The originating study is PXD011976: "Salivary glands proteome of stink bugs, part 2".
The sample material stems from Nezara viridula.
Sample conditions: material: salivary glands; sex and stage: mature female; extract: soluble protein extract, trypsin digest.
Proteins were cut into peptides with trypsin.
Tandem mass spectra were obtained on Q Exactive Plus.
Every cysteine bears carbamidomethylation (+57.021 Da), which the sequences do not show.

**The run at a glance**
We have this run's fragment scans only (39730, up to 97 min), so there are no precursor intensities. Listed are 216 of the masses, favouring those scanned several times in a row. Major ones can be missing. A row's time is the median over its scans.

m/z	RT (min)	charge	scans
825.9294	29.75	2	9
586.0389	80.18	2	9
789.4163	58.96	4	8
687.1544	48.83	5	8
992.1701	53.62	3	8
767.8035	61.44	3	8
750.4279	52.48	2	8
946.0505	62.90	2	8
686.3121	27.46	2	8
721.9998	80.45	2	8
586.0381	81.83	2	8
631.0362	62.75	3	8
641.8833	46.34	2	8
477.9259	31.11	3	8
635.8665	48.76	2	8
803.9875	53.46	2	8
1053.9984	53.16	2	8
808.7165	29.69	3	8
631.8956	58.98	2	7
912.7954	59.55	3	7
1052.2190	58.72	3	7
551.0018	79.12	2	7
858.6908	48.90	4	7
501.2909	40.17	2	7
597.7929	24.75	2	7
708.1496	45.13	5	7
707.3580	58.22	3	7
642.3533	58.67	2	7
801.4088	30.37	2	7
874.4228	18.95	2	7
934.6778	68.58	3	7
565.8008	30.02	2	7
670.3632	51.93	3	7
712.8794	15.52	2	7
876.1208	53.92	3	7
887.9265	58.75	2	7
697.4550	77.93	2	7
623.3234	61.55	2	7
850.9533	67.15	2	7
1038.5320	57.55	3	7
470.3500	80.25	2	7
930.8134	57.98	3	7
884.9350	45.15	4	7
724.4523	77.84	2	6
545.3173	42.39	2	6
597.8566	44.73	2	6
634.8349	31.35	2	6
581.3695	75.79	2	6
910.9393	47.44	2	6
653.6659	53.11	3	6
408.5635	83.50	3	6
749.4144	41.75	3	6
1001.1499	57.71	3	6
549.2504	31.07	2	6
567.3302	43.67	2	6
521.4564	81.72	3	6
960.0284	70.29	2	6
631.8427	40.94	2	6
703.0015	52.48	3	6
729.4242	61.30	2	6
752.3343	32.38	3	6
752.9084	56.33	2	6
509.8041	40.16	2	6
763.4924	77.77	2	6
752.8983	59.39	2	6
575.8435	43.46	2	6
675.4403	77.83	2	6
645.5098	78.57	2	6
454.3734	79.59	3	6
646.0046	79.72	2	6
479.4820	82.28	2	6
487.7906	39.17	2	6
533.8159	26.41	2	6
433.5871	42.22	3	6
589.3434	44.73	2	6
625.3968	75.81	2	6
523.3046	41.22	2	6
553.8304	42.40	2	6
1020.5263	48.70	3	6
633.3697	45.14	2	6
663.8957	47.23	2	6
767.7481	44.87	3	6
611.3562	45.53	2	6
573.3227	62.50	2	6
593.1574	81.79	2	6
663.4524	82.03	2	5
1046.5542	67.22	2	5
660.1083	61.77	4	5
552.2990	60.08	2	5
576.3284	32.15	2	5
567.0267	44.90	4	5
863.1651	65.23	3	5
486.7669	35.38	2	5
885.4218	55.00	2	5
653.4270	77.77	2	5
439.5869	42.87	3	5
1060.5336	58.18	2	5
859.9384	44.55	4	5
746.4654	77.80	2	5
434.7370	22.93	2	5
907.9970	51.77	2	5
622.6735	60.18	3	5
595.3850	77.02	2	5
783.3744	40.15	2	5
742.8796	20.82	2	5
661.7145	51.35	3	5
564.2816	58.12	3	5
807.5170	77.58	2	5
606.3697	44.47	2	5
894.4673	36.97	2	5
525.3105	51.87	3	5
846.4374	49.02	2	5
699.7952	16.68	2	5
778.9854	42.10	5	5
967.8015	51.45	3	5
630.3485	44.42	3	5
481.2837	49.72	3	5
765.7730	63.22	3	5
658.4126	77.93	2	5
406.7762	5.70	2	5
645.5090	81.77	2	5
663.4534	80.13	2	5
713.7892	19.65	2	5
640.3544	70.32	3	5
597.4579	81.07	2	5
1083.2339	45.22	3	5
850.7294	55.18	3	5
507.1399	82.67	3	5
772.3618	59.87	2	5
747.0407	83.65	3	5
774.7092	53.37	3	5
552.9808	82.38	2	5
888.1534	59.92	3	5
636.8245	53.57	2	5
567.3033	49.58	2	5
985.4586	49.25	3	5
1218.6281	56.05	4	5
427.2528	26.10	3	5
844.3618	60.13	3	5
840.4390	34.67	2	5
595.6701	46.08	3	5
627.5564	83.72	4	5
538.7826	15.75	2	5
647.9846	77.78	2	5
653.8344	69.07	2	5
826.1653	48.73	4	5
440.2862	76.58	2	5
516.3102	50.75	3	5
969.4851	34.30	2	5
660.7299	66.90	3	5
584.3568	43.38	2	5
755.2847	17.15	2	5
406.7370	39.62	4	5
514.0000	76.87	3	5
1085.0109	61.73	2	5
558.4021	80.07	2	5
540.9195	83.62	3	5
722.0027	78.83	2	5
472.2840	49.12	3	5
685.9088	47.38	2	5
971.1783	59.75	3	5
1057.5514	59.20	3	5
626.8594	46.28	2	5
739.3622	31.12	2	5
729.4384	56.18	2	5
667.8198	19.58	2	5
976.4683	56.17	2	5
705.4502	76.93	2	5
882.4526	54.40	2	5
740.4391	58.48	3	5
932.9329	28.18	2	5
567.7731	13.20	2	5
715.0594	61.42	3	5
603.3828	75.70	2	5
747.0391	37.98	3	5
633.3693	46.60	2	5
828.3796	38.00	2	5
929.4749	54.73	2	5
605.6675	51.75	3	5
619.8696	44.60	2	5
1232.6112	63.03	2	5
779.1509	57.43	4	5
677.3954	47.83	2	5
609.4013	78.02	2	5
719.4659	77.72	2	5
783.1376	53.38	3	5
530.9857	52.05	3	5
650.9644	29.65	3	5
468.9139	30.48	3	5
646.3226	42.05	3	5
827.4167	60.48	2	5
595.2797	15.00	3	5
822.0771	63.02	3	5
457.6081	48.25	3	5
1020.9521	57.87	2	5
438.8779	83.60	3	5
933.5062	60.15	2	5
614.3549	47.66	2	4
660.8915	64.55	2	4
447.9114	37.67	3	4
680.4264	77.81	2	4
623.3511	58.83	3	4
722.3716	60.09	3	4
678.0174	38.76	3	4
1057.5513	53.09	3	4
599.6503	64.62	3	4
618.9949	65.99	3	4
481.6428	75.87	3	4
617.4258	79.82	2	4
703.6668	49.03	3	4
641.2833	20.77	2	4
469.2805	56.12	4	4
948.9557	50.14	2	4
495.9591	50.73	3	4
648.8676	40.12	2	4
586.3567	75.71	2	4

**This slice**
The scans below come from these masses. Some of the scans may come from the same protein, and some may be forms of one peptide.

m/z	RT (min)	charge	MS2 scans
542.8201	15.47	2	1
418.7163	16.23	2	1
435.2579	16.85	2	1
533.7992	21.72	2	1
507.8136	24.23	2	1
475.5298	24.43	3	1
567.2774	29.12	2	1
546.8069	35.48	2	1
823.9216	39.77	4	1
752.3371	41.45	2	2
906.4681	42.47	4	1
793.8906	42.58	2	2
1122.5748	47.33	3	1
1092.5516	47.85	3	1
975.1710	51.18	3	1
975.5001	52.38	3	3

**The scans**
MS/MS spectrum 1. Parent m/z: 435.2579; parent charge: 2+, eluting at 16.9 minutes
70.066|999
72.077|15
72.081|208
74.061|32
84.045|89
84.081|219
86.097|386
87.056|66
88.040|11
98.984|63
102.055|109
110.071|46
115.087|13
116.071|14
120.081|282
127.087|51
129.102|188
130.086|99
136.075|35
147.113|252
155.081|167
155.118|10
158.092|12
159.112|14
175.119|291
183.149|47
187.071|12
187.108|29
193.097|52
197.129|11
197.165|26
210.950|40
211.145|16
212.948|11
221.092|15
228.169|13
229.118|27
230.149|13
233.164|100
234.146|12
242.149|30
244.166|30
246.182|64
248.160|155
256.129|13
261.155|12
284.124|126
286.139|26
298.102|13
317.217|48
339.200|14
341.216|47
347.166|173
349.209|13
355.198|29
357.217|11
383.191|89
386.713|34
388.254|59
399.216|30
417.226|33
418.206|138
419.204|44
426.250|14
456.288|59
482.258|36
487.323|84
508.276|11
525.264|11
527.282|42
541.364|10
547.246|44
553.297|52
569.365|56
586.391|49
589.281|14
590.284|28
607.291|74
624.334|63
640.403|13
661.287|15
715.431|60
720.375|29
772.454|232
Peptide matches:
1. PGEVVAAVK | confident
From: NADP-dependent oxidoreductase domain-containing protein (NEZAVI_LOCUS9871, A0A9P0HEW4)
Explained peaks:
immonium P: 70.066
immonium V: 72.081
immonium E-18: 84.045
immonium K-17: 84.081
immonium E: 102.055
a2: 127.087
y1-18: 129.102
y1-17: 130.086
y1: 147.113
b2: 155.081
int(GE): 187.071
y2-18: 228.169
int(EV): 229.118
int(VAA): 242.149
y5^2: 244.166
y2: 246.182
a3: 256.129
b3: 284.124
int(GEV): 286.139
y3: 317.217
int(VVAA): 341.216
a4: 355.198
b4: 383.191
y4: 388.254
prec-18^2: 426.250
b5: 482.258
y5: 487.323
b6: 553.297
y6-17: 569.365
y6: 586.391
b7: 624.334
y7: 715.431
y8: 772.454

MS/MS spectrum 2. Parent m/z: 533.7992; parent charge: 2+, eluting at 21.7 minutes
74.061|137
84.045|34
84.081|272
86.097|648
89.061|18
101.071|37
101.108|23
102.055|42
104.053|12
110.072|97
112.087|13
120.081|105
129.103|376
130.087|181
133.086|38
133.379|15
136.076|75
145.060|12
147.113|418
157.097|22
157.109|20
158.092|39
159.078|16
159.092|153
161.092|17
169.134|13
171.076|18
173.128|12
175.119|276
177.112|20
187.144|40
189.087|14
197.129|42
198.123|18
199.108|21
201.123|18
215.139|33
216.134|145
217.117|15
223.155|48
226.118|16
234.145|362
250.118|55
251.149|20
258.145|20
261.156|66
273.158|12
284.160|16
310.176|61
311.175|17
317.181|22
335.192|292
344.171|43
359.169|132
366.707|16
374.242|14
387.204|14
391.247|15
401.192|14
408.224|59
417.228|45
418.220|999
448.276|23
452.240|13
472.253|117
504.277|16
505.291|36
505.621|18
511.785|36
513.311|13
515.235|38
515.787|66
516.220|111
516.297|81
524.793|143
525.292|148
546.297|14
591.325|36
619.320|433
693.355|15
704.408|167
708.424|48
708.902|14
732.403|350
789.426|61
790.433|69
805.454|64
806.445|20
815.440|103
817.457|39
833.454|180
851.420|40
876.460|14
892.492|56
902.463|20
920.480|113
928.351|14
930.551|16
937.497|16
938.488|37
Peptide matches:
1. RSDLFITSK | confident
From: NADP-dependent oxidoreductase domain-containing protein (NEZAVI_LOCUS9871, A0A9P0HEW4)
Explained peaks:
immonium T: 74.061
immonium K-17: 84.081
immonium L/I: 86.097
immonium K: 101.108
immonium R-17: 112.087
immonium F: 120.081
y1-18: 129.103
y1-17: 130.087
y1: 147.113
int(TS-28): 161.092
int(TS-18): 171.076
int(IT-28): 187.144
int(TS): 189.087
int(IT-18): 197.129
int(IT): 215.139
y2-18: 216.134
y2-17: 217.117
y2: 234.145
y3-18: 317.181
y3: 335.192
b3: 359.169
b6^2: 366.707
int(LFI): 374.242
b7-18^2: 408.224
b7^2: 417.228
y4: 448.276
b4: 472.253
prec-18^2: 524.793
prec-17^2: 525.292
a5: 591.325
b5: 619.320
a6: 704.408
y6: 708.424
b6: 732.403
y7-18: 805.454
b7-18: 815.440
b7: 833.454
a8: 892.492
b8-18: 902.463
b8: 920.480

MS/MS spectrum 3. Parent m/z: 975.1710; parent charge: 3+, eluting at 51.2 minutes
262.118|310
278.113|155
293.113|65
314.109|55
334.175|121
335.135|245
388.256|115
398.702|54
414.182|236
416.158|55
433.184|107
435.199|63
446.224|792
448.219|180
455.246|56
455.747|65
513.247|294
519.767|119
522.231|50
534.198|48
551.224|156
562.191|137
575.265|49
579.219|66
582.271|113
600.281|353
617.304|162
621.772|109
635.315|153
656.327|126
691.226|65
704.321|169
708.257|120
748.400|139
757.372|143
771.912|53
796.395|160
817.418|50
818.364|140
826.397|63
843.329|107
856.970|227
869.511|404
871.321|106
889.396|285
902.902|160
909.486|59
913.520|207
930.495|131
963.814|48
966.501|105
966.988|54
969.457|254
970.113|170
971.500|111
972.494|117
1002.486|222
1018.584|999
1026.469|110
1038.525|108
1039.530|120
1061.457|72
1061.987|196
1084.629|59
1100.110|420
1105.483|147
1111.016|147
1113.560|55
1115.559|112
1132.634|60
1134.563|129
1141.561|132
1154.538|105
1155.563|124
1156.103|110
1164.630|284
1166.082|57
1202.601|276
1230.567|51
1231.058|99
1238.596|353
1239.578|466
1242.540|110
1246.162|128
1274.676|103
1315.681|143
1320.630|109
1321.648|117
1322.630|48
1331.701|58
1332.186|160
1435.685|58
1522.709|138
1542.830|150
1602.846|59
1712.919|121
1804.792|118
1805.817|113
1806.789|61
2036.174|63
Peptide matches:
1. FNNGYEYPILGLGTWNSKPGEVVAAVK | probable
From: NADP-dependent oxidoreductase domain-containing protein (NEZAVI_LOCUS9871, A0A9P0HEW4)
Explained peaks:
b2: 262.118
int(NGY): 335.135
y4: 388.256
b4-17: 416.158
b4: 433.184
b5-17: 579.219
b6-17: 708.257
y15^2: 771.912
y17^2: 856.970
y9: 869.511
b7-17: 871.321
y18^2: 913.520
y20^2: 1018.584
y11: 1084.629
y21^2: 1100.110
y22-17^2: 1156.103
y22^2: 1164.630
y23^2: 1246.162
y24^2: 1274.676
y25^2: 1331.701
b14-17: 1522.709
y15: 1542.830
y17: 1712.919
y20: 2036.174

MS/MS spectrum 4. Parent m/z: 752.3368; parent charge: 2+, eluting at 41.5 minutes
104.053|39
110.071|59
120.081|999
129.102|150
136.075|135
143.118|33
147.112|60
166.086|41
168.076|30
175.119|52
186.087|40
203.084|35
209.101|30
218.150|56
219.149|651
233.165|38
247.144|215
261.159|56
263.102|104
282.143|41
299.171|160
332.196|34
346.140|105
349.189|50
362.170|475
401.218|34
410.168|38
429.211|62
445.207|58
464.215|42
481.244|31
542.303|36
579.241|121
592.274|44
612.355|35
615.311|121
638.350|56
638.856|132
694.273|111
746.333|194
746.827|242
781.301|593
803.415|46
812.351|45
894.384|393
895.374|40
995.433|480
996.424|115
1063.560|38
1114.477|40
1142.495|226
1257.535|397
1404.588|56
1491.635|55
Peptide matches:
1. VFDFTISDDDMAK | confident
From: NADP-dependent oxidoreductase domain-containing protein (NEZAVI_LOCUS9871, A0A9P0HEW4)
Explained peaks:
immonium M: 104.053
immonium F: 120.081
y1-18: 129.102
y1: 147.112
int(MA): 203.084
y2: 218.150
a2: 219.149
b2: 247.144
int(FD): 263.102
y3: 349.189
b3: 362.170
int(FDF): 410.168
y4: 464.215
y5: 579.241
b5-18: 592.274
y6: 694.273
y7: 781.301
y8: 894.384
y9: 995.433
y10: 1142.495
y11: 1257.535
y12: 1404.588

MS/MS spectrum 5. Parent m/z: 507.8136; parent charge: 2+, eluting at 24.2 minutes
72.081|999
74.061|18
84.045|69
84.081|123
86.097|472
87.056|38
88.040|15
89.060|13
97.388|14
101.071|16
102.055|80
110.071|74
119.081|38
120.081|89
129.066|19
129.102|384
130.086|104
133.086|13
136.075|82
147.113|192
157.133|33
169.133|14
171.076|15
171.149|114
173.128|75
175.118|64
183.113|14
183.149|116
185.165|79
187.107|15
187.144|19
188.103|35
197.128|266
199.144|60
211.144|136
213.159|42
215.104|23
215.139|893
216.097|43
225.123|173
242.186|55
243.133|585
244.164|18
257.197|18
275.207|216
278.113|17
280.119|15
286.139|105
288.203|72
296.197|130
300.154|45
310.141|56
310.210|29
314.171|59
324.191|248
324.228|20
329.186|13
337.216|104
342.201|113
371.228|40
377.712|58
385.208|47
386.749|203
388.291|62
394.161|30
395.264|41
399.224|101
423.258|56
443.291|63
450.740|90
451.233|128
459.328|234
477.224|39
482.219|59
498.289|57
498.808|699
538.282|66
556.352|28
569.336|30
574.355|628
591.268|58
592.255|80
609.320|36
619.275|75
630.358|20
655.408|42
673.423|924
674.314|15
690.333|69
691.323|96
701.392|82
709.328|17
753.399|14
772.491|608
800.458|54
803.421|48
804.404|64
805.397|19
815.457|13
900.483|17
Peptide matches:
1. ELVVDALKK | confident
From: NADP-dependent oxidoreductase domain-containing protein (NEZAVI_LOCUS9871, A0A9P0HEW4)
Explained peaks:
immonium V: 72.081
immonium E-18: 84.045
immonium K-17: 84.081
immonium L/I: 86.097
immonium D: 88.040
a1: 102.055
y1-18: 129.102
y1-17: 130.086
y1: 147.113
int(VV-28): 171.149
int(LV-28): 185.165
int(VD-28): 187.107
int(VV): 199.144
int(LV): 213.159
int(VD): 215.104
a2: 215.139
b2-18: 225.123
int(LK): 242.186
b2: 243.133
y2-18: 257.197
y2: 275.207
int(VDA): 286.139
int(DAL): 300.154
int(VVD): 314.171
b3-18: 324.191
y6^2: 337.216
b3: 342.201
int(VVDA): 385.208
y7^2: 386.749
y3: 388.291
int(VDAL): 399.224
b4-18: 423.258
y8^2: 443.291
y4: 459.328
prec-18^2: 498.808
b5-18: 538.282
y5: 574.355
b6-18: 609.320
y6-18: 655.408
y6: 673.423
y7: 772.491

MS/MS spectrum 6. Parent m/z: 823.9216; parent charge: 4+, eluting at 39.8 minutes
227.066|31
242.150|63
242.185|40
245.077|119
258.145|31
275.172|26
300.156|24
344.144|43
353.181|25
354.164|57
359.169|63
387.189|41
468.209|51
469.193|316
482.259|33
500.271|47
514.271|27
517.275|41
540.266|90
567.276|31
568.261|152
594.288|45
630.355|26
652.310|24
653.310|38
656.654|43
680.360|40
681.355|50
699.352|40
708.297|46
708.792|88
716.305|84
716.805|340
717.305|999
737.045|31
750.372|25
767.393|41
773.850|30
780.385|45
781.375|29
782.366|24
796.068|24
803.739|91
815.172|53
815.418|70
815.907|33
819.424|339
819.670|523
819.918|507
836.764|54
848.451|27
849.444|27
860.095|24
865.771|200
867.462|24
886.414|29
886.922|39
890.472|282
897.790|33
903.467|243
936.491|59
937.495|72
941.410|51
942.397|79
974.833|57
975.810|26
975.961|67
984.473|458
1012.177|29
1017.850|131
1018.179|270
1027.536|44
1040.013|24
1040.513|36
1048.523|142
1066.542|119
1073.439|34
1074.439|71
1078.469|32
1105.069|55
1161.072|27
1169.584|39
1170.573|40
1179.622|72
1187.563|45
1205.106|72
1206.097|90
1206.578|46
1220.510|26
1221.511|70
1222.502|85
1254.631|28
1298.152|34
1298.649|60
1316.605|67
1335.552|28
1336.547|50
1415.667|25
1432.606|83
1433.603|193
Peptide matches:
1. QIEDVLSVAEIKPVNNQVECHPYLNQQK | confident
From: NADP-dependent oxidoreductase domain-containing protein (NEZAVI_LOCUS9871, A0A9P0HEW4)
Explained peaks:
int(ED-18): 227.066
b2: 242.150
int(IK): 242.185
int(ED): 245.077
y2-17: 258.145
y2: 275.172
int(VAE): 300.156
int(EDV): 344.144
b3-18: 353.181
b3-17: 354.164
int(SVAE): 387.189
b4-18: 468.209
b4-17: 469.193
y8^2: 514.271
y4: 517.275
b5-18: 567.276
b5-17: 568.261
y9^2: 594.288
y5: 630.355
y16^3: 656.654
b6-18: 680.360
y17^3: 699.352
y18^3: 737.045
b7-18: 767.393
y20^3: 803.739
prec-18^4: 819.424
prec-17^4: 819.670
prec-17^4 13C: 819.918
y21^3: 836.764
y22^3: 865.771
y14^2: 886.414
y14^2 13C: 886.922
y7: 890.472
y23^3: 903.467
y24^3: 936.491
b9-18: 937.495
y25^3: 974.833
y16-17^2: 975.961
y16^2: 984.473
y26^3: 1017.850
y26^3 13C: 1018.179
y8: 1027.536
y17-17^2: 1040.013
y17-17^2 13C: 1040.513
y17^2: 1048.523
b10-18: 1066.542
y18^2: 1105.069
y19-17^2: 1161.072
y19^2: 1169.584
b11-18: 1179.622
y9: 1187.563
y20^2: 1205.106
y21^2: 1254.631
y22^2: 1298.152
y22^2 13C: 1298.649
y10: 1316.605
y11: 1415.667

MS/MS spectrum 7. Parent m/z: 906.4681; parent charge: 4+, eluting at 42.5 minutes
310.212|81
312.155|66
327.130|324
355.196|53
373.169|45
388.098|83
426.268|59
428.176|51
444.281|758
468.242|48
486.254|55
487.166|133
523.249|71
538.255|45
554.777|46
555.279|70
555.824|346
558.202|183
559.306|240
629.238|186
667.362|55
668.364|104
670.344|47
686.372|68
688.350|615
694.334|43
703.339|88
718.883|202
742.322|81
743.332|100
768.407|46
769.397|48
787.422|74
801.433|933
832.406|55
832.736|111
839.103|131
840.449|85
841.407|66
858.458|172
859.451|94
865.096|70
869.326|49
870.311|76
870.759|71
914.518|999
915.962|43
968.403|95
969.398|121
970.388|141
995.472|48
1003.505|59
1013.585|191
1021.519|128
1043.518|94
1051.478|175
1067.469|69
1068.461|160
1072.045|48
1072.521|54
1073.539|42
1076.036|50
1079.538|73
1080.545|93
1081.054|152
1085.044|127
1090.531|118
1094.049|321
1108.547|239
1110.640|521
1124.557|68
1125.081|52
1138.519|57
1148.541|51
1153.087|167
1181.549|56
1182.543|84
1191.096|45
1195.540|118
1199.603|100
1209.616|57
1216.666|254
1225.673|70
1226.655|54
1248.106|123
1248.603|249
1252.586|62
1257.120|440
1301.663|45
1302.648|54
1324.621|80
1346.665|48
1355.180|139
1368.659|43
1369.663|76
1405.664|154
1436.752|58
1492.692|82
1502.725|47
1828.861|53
Peptide matches:
1. EKDISITAYSPLGSPDRPSATPNDPVLLEDPTVK | confident
From: NADP-dependent oxidoreductase domain-containing protein (NEZAVI_LOCUS9871, A0A9P0HEW4)
Explained peaks:
int(PVL): 310.212
int(DPV): 312.155
int(PND): 327.130
int(SPLG): 355.196
b3: 373.169
y4-18: 426.268
int(TPND): 428.176
y4: 444.281
b4-18: 468.242
b4: 486.254
int(PNDPV): 523.249
b10^2: 554.777
b5-18: 555.279
y10^2: 555.824
y5: 559.306
int(PVLLED): 667.362
b6-18: 668.364
y6-18: 670.344
b6: 686.372
y6: 688.350
y13^2: 718.883
y14^2: 769.397
b7: 787.422
y7: 801.433
y24^3: 839.103
b8-18: 840.449
b8: 858.458
b25^3: 870.759
y8: 914.518
b17^2: 915.962
b9-18: 1003.505
y9: 1013.585
b9: 1021.519
b20^2: 1043.518
y20-18^2: 1072.045
y20^2: 1081.054
b21-18^2: 1085.044
b10-18: 1090.531
b21^2: 1094.049
b10: 1108.547
y10: 1110.640
y22^2: 1153.087
b23-17^2: 1191.096
b23^2: 1199.603
y23^2: 1209.616
y11: 1225.673
b24-18^2: 1248.106
b24-17^2: 1248.603
b24^2: 1257.120
y25^2: 1301.663
b26-17^2: 1346.665
b26^2: 1355.180
y13: 1436.752

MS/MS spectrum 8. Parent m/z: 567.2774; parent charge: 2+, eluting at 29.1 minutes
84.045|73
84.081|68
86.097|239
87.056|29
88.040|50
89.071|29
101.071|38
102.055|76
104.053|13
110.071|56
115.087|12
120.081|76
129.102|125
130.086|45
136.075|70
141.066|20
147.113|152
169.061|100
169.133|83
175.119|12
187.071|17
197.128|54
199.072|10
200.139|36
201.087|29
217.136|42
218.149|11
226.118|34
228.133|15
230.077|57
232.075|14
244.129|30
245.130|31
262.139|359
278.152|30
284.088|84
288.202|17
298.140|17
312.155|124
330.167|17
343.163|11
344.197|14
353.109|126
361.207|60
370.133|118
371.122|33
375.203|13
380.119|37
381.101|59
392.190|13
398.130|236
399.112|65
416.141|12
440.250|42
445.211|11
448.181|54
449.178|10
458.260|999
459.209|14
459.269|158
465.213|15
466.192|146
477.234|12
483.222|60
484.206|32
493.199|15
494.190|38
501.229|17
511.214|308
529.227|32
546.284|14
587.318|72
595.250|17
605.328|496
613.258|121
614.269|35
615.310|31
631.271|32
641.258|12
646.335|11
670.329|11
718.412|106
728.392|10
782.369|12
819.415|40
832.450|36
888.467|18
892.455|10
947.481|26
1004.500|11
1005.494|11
Peptide matches:
1. EGDNLFPVDK | confident
From: NADP-dependent oxidoreductase domain-containing protein (NEZAVI_LOCUS9871, A0A9P0HEW4)
Explained peaks:
immonium E-18: 84.045
immonium K-17: 84.081
immonium L/I: 86.097
immonium N: 87.056
immonium D: 88.040
a1: 102.055
immonium F: 120.081
y1-18: 129.102
y1-17: 130.086
y1: 147.113
b2-18: 169.061
int(PV-28): 169.133
b2: 187.071
int(PV): 197.128
int(NL-28): 200.139
int(NL): 228.133
int(DN): 230.077
y2-18: 244.129
int(FP): 245.130
y2: 262.139
b3-18: 284.088
int(PVD): 312.155
int(DNL): 343.163
int(FPV): 344.197
y3: 361.207
int(NLF): 375.203
b4-18: 398.130
b4-17: 399.112
b4: 416.141
y4-18: 440.250
y4: 458.260
a5: 501.229
b5-18: 511.214
b5: 529.227
y5-18: 587.318
y5: 605.328
y6: 718.412
y7: 832.450
y8: 947.481
y9: 1004.500
y9 13C: 1005.494

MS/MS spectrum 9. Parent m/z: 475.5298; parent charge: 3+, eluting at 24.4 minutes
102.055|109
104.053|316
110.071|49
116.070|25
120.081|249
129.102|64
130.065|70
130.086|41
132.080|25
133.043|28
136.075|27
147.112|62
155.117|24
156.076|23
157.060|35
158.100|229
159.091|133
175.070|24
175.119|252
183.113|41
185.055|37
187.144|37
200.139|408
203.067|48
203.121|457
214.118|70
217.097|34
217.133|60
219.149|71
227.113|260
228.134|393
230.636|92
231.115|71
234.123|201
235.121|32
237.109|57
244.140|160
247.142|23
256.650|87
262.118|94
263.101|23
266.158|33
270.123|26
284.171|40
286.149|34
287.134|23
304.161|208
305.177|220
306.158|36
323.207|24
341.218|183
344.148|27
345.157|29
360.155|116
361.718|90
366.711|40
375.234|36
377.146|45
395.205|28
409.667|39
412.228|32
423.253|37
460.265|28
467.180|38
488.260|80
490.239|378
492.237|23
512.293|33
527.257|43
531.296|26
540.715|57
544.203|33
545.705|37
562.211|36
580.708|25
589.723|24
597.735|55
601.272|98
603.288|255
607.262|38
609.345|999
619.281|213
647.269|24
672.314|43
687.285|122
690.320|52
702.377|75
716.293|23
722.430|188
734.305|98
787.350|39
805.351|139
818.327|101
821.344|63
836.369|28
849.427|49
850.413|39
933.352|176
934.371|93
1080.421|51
Peptide matches:
1. MVNFDMCDQHK | confident
From: NADP-dependent oxidoreductase domain-containing protein (NEZAVI_LOCUS9871, A0A9P0HEW4)
Explained peaks:
immonium M: 104.053
immonium H: 110.071
immonium F: 120.081
y1-18: 129.102
y1-17: 130.086
immonium C(cam): 133.043
y1: 147.112
a2: 203.121
b2: 231.115
y2-18: 266.158
y2: 284.171
y5^2: 344.148
b3: 345.157
int(NFD): 377.146
y3-17: 395.205
y6^2: 409.667
y3: 412.228
y7^2: 467.180
y4: 527.257
y8^2: 540.715
y9^2: 597.735
y10^2: 647.269
y5: 687.285
y6: 818.327
y7: 933.352
y8: 1080.421
Likely co-fragmented peptide: SRPFDSDEWER (3+, m/z 475.21): y1 175.119, b2 244.140, y2 304.161, b4 488.260, y3 490.239, b5 603.288, y4 619.281, b6 690.320, y5 734.305, b7 805.351, y6 821.344

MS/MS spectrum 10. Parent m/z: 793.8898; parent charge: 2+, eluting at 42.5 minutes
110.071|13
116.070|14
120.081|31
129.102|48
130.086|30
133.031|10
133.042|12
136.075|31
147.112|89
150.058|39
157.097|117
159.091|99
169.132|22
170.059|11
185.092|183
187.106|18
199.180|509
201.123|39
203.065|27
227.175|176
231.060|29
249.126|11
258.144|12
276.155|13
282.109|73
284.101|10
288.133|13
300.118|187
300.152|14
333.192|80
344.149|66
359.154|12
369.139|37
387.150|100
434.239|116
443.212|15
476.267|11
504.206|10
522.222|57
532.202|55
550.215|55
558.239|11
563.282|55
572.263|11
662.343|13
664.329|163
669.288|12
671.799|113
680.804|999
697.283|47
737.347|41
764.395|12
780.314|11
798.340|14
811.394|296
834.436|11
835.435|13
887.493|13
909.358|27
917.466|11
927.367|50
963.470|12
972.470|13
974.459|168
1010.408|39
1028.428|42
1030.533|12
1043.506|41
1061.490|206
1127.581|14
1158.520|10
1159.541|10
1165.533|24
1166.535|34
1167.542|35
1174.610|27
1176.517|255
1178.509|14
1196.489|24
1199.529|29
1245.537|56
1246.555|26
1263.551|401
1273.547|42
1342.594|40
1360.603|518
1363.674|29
Peptide matches:
1. ILPSDSYFTETWK | confident
From: NADP-dependent oxidoreductase domain-containing protein (NEZAVI_LOCUS9871, A0A9P0HEW4)
Explained peaks:
immonium F: 120.081
y1-18: 129.102
y1-17: 130.086
immonium Y: 136.075
y1: 147.112
int(PS-28): 157.097
immonium W: 159.091
int(PS): 185.092
a2: 199.180
int(SD): 203.065
b2: 227.175
int(PSD-18): 282.109
int(TW): 288.133
int(PSD): 300.118
y2: 333.192
int(PSDS): 387.150
y3: 434.239
int(PSDSY): 550.215
y4: 563.282
y5: 664.329
y11-18^2: 671.799
y11^2: 680.804
int(PSDSYF): 697.283
y12^2: 737.347
y6: 811.394
y7: 974.459
y8: 1061.490
y9: 1176.517
y10-18: 1245.537
y10: 1263.551
y11-18: 1342.594
y11: 1360.603

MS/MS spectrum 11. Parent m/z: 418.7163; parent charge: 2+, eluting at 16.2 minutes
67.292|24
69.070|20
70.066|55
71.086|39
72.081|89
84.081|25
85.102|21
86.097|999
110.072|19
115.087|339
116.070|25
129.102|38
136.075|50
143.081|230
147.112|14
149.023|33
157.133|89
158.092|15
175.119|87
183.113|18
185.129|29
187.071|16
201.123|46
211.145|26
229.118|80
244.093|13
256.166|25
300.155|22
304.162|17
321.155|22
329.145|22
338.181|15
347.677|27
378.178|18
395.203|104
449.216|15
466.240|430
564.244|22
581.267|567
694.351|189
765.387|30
Peptide matches:
1. AAIDAGYR | confident
From: NADP-dependent oxidoreductase domain-containing protein (NEZAVI_LOCUS9871, A0A9P0HEW4)
Explained peaks:
immonium L/I: 86.097
a2: 115.087
immonium Y: 136.075
b2: 143.081
int(AI-28): 157.133
y1-17: 158.092
y1: 175.119
int(AI): 185.129
int(DA): 187.071
int(ID-28): 201.123
int(ID): 229.118
int(DAG): 244.093
b3: 256.166
int(AID): 300.155
y2-17: 321.155
y2: 338.181
y6^2: 347.677
y3-17: 378.178
y3: 395.203
y4-17: 449.216
y4: 466.240
y5-17: 564.244
y5: 581.267
y6: 694.351
y7: 765.387

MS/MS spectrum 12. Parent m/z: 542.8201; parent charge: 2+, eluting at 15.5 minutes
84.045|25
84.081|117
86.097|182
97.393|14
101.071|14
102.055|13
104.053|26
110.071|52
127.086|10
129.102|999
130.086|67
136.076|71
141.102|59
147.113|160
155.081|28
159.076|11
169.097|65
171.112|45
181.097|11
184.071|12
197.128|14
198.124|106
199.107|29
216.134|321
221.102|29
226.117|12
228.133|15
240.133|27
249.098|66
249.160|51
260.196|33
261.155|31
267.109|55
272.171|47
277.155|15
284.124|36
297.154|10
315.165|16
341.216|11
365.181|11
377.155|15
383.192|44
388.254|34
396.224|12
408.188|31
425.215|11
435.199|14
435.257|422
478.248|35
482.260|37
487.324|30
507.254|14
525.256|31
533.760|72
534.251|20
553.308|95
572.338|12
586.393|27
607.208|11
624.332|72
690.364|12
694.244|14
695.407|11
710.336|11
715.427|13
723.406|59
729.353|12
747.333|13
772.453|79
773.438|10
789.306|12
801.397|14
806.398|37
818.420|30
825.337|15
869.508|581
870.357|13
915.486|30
Against scan 1, the neutral mass is about 215.12 Da heavier. The peaks in common include that scan's y1, y4, y5, y6, y7 and y8.
Peptide matches:
1. SKPGEVVAAVK | confident
From: NADP-dependent oxidoreductase domain-containing protein (NEZAVI_LOCUS9871, A0A9P0HEW4)
Explained peaks:
immonium E-18: 84.045
immonium K-17: 84.081
immonium E: 102.055
y1-18: 129.102
y1-17: 130.086
y1: 147.113
b2-18: 198.124
b2-17: 199.107
b2: 216.134
int(PGE): 284.124
int(VVAA): 341.216
int(PGEV): 383.192
y4: 388.254
y9^2: 435.257
int(PGEVV): 482.260
y5: 487.324
y6: 586.393
y7: 715.427
y8: 772.453
y9: 869.508

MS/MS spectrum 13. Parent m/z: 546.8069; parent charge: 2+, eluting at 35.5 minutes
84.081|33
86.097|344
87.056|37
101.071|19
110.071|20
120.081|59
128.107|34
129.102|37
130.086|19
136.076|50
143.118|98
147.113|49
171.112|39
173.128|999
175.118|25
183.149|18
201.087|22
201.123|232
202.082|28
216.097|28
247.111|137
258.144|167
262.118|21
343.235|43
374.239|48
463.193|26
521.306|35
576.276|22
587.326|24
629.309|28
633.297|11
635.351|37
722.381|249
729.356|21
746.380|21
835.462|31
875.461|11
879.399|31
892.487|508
Peptide matches:
1. SIGISNFNIK | confident
From: NADP-dependent oxidoreductase domain-containing protein (NEZAVI_LOCUS9871, A0A9P0HEW4)
Explained peaks:
immonium K-17: 84.081
immonium L/I: 86.097
immonium N: 87.056
immonium F: 120.081
y1-18: 129.102
y1-17: 130.086
int(IG-28): 143.118
y1: 147.113
int(IG): 171.112
a2: 173.128
b2: 201.123
int(SN): 202.082
b3: 258.144
int(NF): 262.118
y3: 374.239
int(SNFN): 463.193
y4: 521.306
y5: 635.351
y6: 722.381
y7: 835.462
y8-17: 875.461
y8: 892.487

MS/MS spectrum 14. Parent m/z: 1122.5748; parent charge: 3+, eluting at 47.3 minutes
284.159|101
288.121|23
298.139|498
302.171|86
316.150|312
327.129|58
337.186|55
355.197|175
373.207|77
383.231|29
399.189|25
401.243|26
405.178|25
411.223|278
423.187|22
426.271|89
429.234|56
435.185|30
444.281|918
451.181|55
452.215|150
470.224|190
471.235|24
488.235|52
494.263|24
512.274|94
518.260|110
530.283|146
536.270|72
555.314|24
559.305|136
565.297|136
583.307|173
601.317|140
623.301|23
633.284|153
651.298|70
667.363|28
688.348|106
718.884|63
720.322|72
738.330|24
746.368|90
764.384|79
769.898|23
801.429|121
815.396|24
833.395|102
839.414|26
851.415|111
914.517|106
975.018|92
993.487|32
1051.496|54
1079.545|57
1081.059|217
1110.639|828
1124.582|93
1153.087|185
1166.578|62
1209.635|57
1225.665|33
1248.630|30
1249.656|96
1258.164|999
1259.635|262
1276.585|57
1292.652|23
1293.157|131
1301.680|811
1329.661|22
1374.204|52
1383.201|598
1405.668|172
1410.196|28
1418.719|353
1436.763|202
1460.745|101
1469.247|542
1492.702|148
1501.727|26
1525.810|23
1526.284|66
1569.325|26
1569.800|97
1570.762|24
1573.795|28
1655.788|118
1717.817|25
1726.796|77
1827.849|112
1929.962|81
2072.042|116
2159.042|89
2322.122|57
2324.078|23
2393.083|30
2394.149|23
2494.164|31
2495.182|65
Compared with scan 7, this peptide measures about 257.14 Da lighter. Recurring here: that scan's y10, y11, y13, y13^2, y20^2, y22^2, y23^2 and y25^2. Moved by the same mass: scan 7's b6 to 429.234 (b4 here), b7 to 530.283 (b5 here), b8 to 601.317 (b6 here), b9 to 764.384 (b7 here), b10 to 851.415 (b8 here).
Peptide matches:
1. DISITAYSPLGSPDRPSATPNDPVLLEDPTVK | confident
From: NADP-dependent oxidoreductase domain-containing protein (NEZAVI_LOCUS9871, A0A9P0HEW4)
Explained peaks:
int(SIT-18): 284.159
b3-18: 298.139
int(SIT): 302.171
b3: 316.150
int(PND): 327.129
int(SPLG): 355.197
int(SITA): 373.207
a4: 401.243
b4-18: 411.223
int(TAYS): 423.187
y4-18: 426.271
b4: 429.234
y4: 444.281
b5-18: 512.274
b5: 530.283
y5: 559.305
b6-18: 583.307
b6: 601.317
int(PVLLED): 667.363
y6: 688.348
y13^2: 718.884
b7-18: 746.368
b7: 764.384
y7: 801.429
b8-18: 833.395
b8: 851.415
y8: 914.517
y18^2: 975.018
y20^2: 1081.059
y10: 1110.639
y21^2: 1124.582
y22^2: 1153.087
y23^2: 1209.635
y11: 1225.665
y24-17^2: 1249.656
y24^2: 1258.164
y25-18^2: 1292.652
y25-17^2: 1293.157
y25^2: 1301.680
y26-18^2: 1374.204
y26^2: 1383.201
y27-17^2: 1410.196
y27^2: 1418.719
y13: 1436.763
y28-17^2: 1460.745
y28^2: 1469.247
b29-17^2: 1501.727
y30^2: 1569.325
b15: 1573.795
b19: 1929.962

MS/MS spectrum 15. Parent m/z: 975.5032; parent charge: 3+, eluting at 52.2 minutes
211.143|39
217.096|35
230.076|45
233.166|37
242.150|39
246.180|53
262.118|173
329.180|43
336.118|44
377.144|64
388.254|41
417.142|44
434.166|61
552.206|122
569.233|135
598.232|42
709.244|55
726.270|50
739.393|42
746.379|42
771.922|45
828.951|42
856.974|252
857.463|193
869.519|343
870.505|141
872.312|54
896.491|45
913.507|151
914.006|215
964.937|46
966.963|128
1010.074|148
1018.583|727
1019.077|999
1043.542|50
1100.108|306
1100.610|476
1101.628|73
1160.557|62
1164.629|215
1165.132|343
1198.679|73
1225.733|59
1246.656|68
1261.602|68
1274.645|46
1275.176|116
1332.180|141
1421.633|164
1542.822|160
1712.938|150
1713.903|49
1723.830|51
Against scan 3, this peptide measures about 1.00 Da heavier. The peaks in common include that scan's y15, y15^2, y17, y17^2, y18^2, y20^2, y21^2 and y22^2. Shifted by that mass, divided by the ion's charge: that scan's y25^2 to 1332.180.
Peptide matches:
1. FNN(deam)GYEYPILGLGTWNSKPGEVVAAVK | confident
From: NADP-dependent oxidoreductase domain-containing protein (NEZAVI_LOCUS9871, A0A9P0HEW4)
Explained peaks:
int(PI): 211.143
int(NN(deam)): 230.076
int(VAA): 242.150
y2: 246.180
b2: 262.118
int(GLGT): 329.180
int(N(deam)GY): 336.118
b3: 377.144
y4: 388.254
b4-17: 417.142
b4: 434.166
b6-17: 709.244
b6: 726.270
y15^2: 771.922
y17^2: 856.974
b7-17: 872.312
y18^2: 913.507
y18^2 13C: 914.006
y20-17^2: 1010.074
y20^2: 1018.583
y20^2 13C: 1019.077
y21^2: 1100.108
y21^2 13C: 1100.610
y22^2: 1164.629
y22^2 13C: 1165.132
y12: 1198.679
y25^2: 1332.180
y15: 1542.822
y17: 1712.938

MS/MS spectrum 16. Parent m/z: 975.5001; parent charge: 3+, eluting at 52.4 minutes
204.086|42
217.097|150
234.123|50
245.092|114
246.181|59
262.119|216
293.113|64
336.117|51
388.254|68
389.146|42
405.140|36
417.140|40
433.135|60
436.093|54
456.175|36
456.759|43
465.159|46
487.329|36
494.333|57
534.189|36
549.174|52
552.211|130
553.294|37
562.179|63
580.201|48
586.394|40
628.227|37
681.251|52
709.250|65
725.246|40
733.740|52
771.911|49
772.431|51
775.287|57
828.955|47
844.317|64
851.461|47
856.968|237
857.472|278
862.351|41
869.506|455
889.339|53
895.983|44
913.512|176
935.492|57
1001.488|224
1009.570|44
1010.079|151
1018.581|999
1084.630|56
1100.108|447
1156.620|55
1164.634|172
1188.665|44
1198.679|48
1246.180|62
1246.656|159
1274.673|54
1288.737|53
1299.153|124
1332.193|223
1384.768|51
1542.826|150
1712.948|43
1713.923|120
Same precursor as scan 15 and at about the same time. Recurring here: that scan's y15^2, y17, y17^2, y18^2, y20^2, y21^2, y22^2 and y25^2.
Peptide matches:
1. FNN(deam)GYEYPILGLGTWNSKPGEVVAAVK | probable
From: NADP-dependent oxidoreductase domain-containing protein (NEZAVI_LOCUS9871, A0A9P0HEW4)
Explained peaks:
a2: 234.123
b2-17: 245.092
y2: 246.181
b2: 262.119
int(YE): 293.113
int(N(deam)GY): 336.117
y4: 388.254
b4-17: 417.140
int(YEY): 456.175
int(N(deam)GYE): 465.159
y5: 487.329
int(PILGL): 494.333
int(PGEVVA): 553.294
b5-17: 580.201
y6: 586.394
b6-17: 709.250
y15^2: 771.911
y17^2: 856.968
y17^2 13C: 857.472
y9: 869.506
b7: 889.339
y18^2: 913.512
y20-18^2: 1009.570
y20-17^2: 1010.079
y20^2: 1018.581
y11: 1084.630
y21^2: 1100.108
y22^2: 1164.634
y12: 1198.679
y23^2: 1246.180
y24^2: 1274.673
y25^2: 1332.193
y13: 1384.768
y15: 1542.826
y17: 1712.948

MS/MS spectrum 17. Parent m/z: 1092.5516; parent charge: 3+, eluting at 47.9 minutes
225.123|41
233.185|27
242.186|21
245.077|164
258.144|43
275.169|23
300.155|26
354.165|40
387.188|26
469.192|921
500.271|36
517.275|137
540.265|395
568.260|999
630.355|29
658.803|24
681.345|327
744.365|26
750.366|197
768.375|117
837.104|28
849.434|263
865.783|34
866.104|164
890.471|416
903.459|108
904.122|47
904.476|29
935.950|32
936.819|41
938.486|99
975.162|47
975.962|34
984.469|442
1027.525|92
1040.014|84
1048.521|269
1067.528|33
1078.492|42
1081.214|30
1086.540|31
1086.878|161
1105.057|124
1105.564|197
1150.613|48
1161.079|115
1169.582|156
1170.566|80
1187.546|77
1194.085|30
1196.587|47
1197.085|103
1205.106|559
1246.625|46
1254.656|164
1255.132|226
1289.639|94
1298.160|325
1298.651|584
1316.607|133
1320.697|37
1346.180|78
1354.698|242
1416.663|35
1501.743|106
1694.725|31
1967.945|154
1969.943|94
Relative to scan 6, this peptide measures about 17.02 Da lighter. Shared peaks include that scan's y10, y16^2, y17^2, y18^2, y19^2, y20^2, y21^2 and y22^2. Moved by the same mass: scan 6's b2 to 225.123.
Peptide matches:
1. (pyro)-QIEDVLSVAEIKPVNNQVECHPYLNQQK | confident
From: NADP-dependent oxidoreductase domain-containing protein (NEZAVI_LOCUS9871, A0A9P0HEW4)
Explained peaks:
b2: 225.123
int(IK): 242.186
int(ED): 245.077
y2-17: 258.144
y2: 275.169
int(VAE): 300.155
b3: 354.165
int(SVAE): 387.188
b4: 469.192
y4: 517.275
a5: 540.265
b5: 568.260
y5: 630.355
y10^2: 658.803
b6: 681.345
int(PYLNQQ): 744.365
b7-18: 750.366
b7: 768.375
b8-18: 849.434
y7: 890.471
y15^2: 935.950
b9: 938.486
y16-17^2: 975.962
y16^2: 984.469
y8: 1027.525
y17-17^2: 1040.014
y17^2: 1048.521
b10: 1067.528
prec-18^3: 1086.540
prec-17^3: 1086.878
y18^2: 1105.057
y18^2 13C: 1105.564
y19-17^2: 1161.079
y19^2: 1169.582
y9: 1187.546
y20-17^2: 1196.587
y20-17^2 13C: 1197.085
y20^2: 1205.106
y21^2: 1254.656
y22-17^2: 1289.639
y22^2: 1298.160
y22^2 13C: 1298.651
y10: 1316.607
y23-17^2: 1346.180
y23^2: 1354.698
y16: 1967.945

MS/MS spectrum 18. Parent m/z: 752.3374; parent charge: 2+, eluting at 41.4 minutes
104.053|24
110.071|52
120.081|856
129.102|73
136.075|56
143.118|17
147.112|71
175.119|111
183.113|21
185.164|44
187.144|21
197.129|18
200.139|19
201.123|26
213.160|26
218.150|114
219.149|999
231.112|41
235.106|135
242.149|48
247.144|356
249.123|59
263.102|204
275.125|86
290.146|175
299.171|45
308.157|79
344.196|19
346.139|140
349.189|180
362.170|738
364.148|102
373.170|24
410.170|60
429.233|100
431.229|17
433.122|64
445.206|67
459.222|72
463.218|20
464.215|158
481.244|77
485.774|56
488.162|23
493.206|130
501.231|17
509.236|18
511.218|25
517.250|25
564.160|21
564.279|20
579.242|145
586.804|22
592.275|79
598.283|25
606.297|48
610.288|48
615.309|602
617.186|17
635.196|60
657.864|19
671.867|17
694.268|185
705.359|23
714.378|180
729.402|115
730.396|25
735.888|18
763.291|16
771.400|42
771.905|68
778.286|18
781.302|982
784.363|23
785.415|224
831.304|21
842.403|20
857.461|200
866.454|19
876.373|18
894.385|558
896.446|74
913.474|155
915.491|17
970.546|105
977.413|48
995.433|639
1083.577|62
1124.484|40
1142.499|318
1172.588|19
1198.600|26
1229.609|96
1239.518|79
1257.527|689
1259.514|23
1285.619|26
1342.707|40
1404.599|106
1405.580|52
The same precursor as scan 4 and at about the same time. Recurring here: that scan's y5, y6, y7, y8, y9, y10, y11 and y12.
Peptide matches:
1. VFDFTISDDDMAK | confident
From: NADP-dependent oxidoreductase domain-containing protein (NEZAVI_LOCUS9871, A0A9P0HEW4)
Explained peaks:
immonium M: 104.053
immonium F: 120.081
y1-18: 129.102
y1: 147.112
y2-18: 200.139
y2-17: 201.123
y2: 218.150
a2: 219.149
int(FT-18): 231.112
int(FD-28): 235.106
b2: 247.144
int(FT): 249.123
int(FD): 263.102
int(DFT-18): 346.139
y3: 349.189
b3: 362.170
int(DFT): 364.148
int(FDF): 410.170
int(SDDD): 433.122
y4: 464.215
a4: 481.244
b4: 509.236
int(FDFT): 511.218
y5: 579.242
b5-18: 592.275
b5: 610.288
y6: 694.268
b6-18: 705.359
y7-18: 763.291
y7: 781.302
y8-18: 876.373
y8: 894.385
y9-18: 977.413
y9: 995.433
y10-18: 1124.484
y10: 1142.499
y11-18: 1239.518
y11: 1257.527
y12: 1404.599

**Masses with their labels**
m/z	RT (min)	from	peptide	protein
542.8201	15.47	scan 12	SKPGEVVAAVK	NADP-dependent oxidoreductase domain-containing protein (A0A9P0HEW4)
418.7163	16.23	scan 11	AAIDAGYR	NADP-dependent oxidoreductase domain-containing protein (A0A9P0HEW4)
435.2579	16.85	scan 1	PGEVVAAVK	NADP-dependent oxidoreductase domain-containing protein (A0A9P0HEW4)
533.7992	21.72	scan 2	RSDLFITSK	NADP-dependent oxidoreductase domain-containing protein (A0A9P0HEW4)
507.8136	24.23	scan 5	ELVVDALKK	NADP-dependent oxidoreductase domain-containing protein (A0A9P0HEW4)
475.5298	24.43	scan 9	MVNFDMCDQHK	NADP-dependent oxidoreductase domain-containing protein (A0A9P0HEW4)
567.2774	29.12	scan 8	EGDNLFPVDK	NADP-dependent oxidoreductase domain-containing protein (A0A9P0HEW4)
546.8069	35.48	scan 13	SIGISNFNIK	NADP-dependent oxidoreductase domain-containing protein (A0A9P0HEW4)
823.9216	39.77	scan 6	QIEDVLSVAEIKPVNNQVECHPYLNQQK	NADP-dependent oxidoreductase domain-containing protein (A0A9P0HEW4)
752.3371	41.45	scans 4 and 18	VFDFTISDDDMAK	NADP-dependent oxidoreductase domain-containing protein (A0A9P0HEW4)
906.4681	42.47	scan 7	EKDISITAYSPLGSPDRPSATPNDPVLLEDPTVK	NADP-dependent oxidoreductase domain-containing protein (A0A9P0HEW4)
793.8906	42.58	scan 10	ILPSDSYFTETWK	NADP-dependent oxidoreductase domain-containing protein (A0A9P0HEW4)
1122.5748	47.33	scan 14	DISITAYSPLGSPDRPSATPNDPVLLEDPTVK	NADP-dependent oxidoreductase domain-containing protein (A0A9P0HEW4)
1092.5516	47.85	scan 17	(pyro)-QIEDVLSVAEIKPVNNQVECHPYLNQQK	NADP-dependent oxidoreductase domain-containing protein (A0A9P0HEW4)
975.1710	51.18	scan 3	FNNGYEYPILGLGTWNSKPGEVVAAVK	NADP-dependent oxidoreductase domain-containing protein (A0A9P0HEW4)
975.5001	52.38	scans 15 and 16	FNN(deam)GYEYPILGLGTWNSKPGEVVAAVK	NADP-dependent oxidoreductase domain-containing protein (A0A9P0HEW4)

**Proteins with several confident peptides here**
- Scans 1, 2, 3, 4, 5, 6, 7, 8, 9, 10, 11, 12, 13, 14, 15, 16, 17 and 18: 14 peptides of NADP-dependent oxidoreductase domain-containing protein (NEZAVI_LOCUS9871, A0A9P0HEW4). These scans cover residues 10-44, 73-81, 90-98, 121-130, 134-146, 159-196, 203-236, 277-289 and 299-309 of its 316 residues.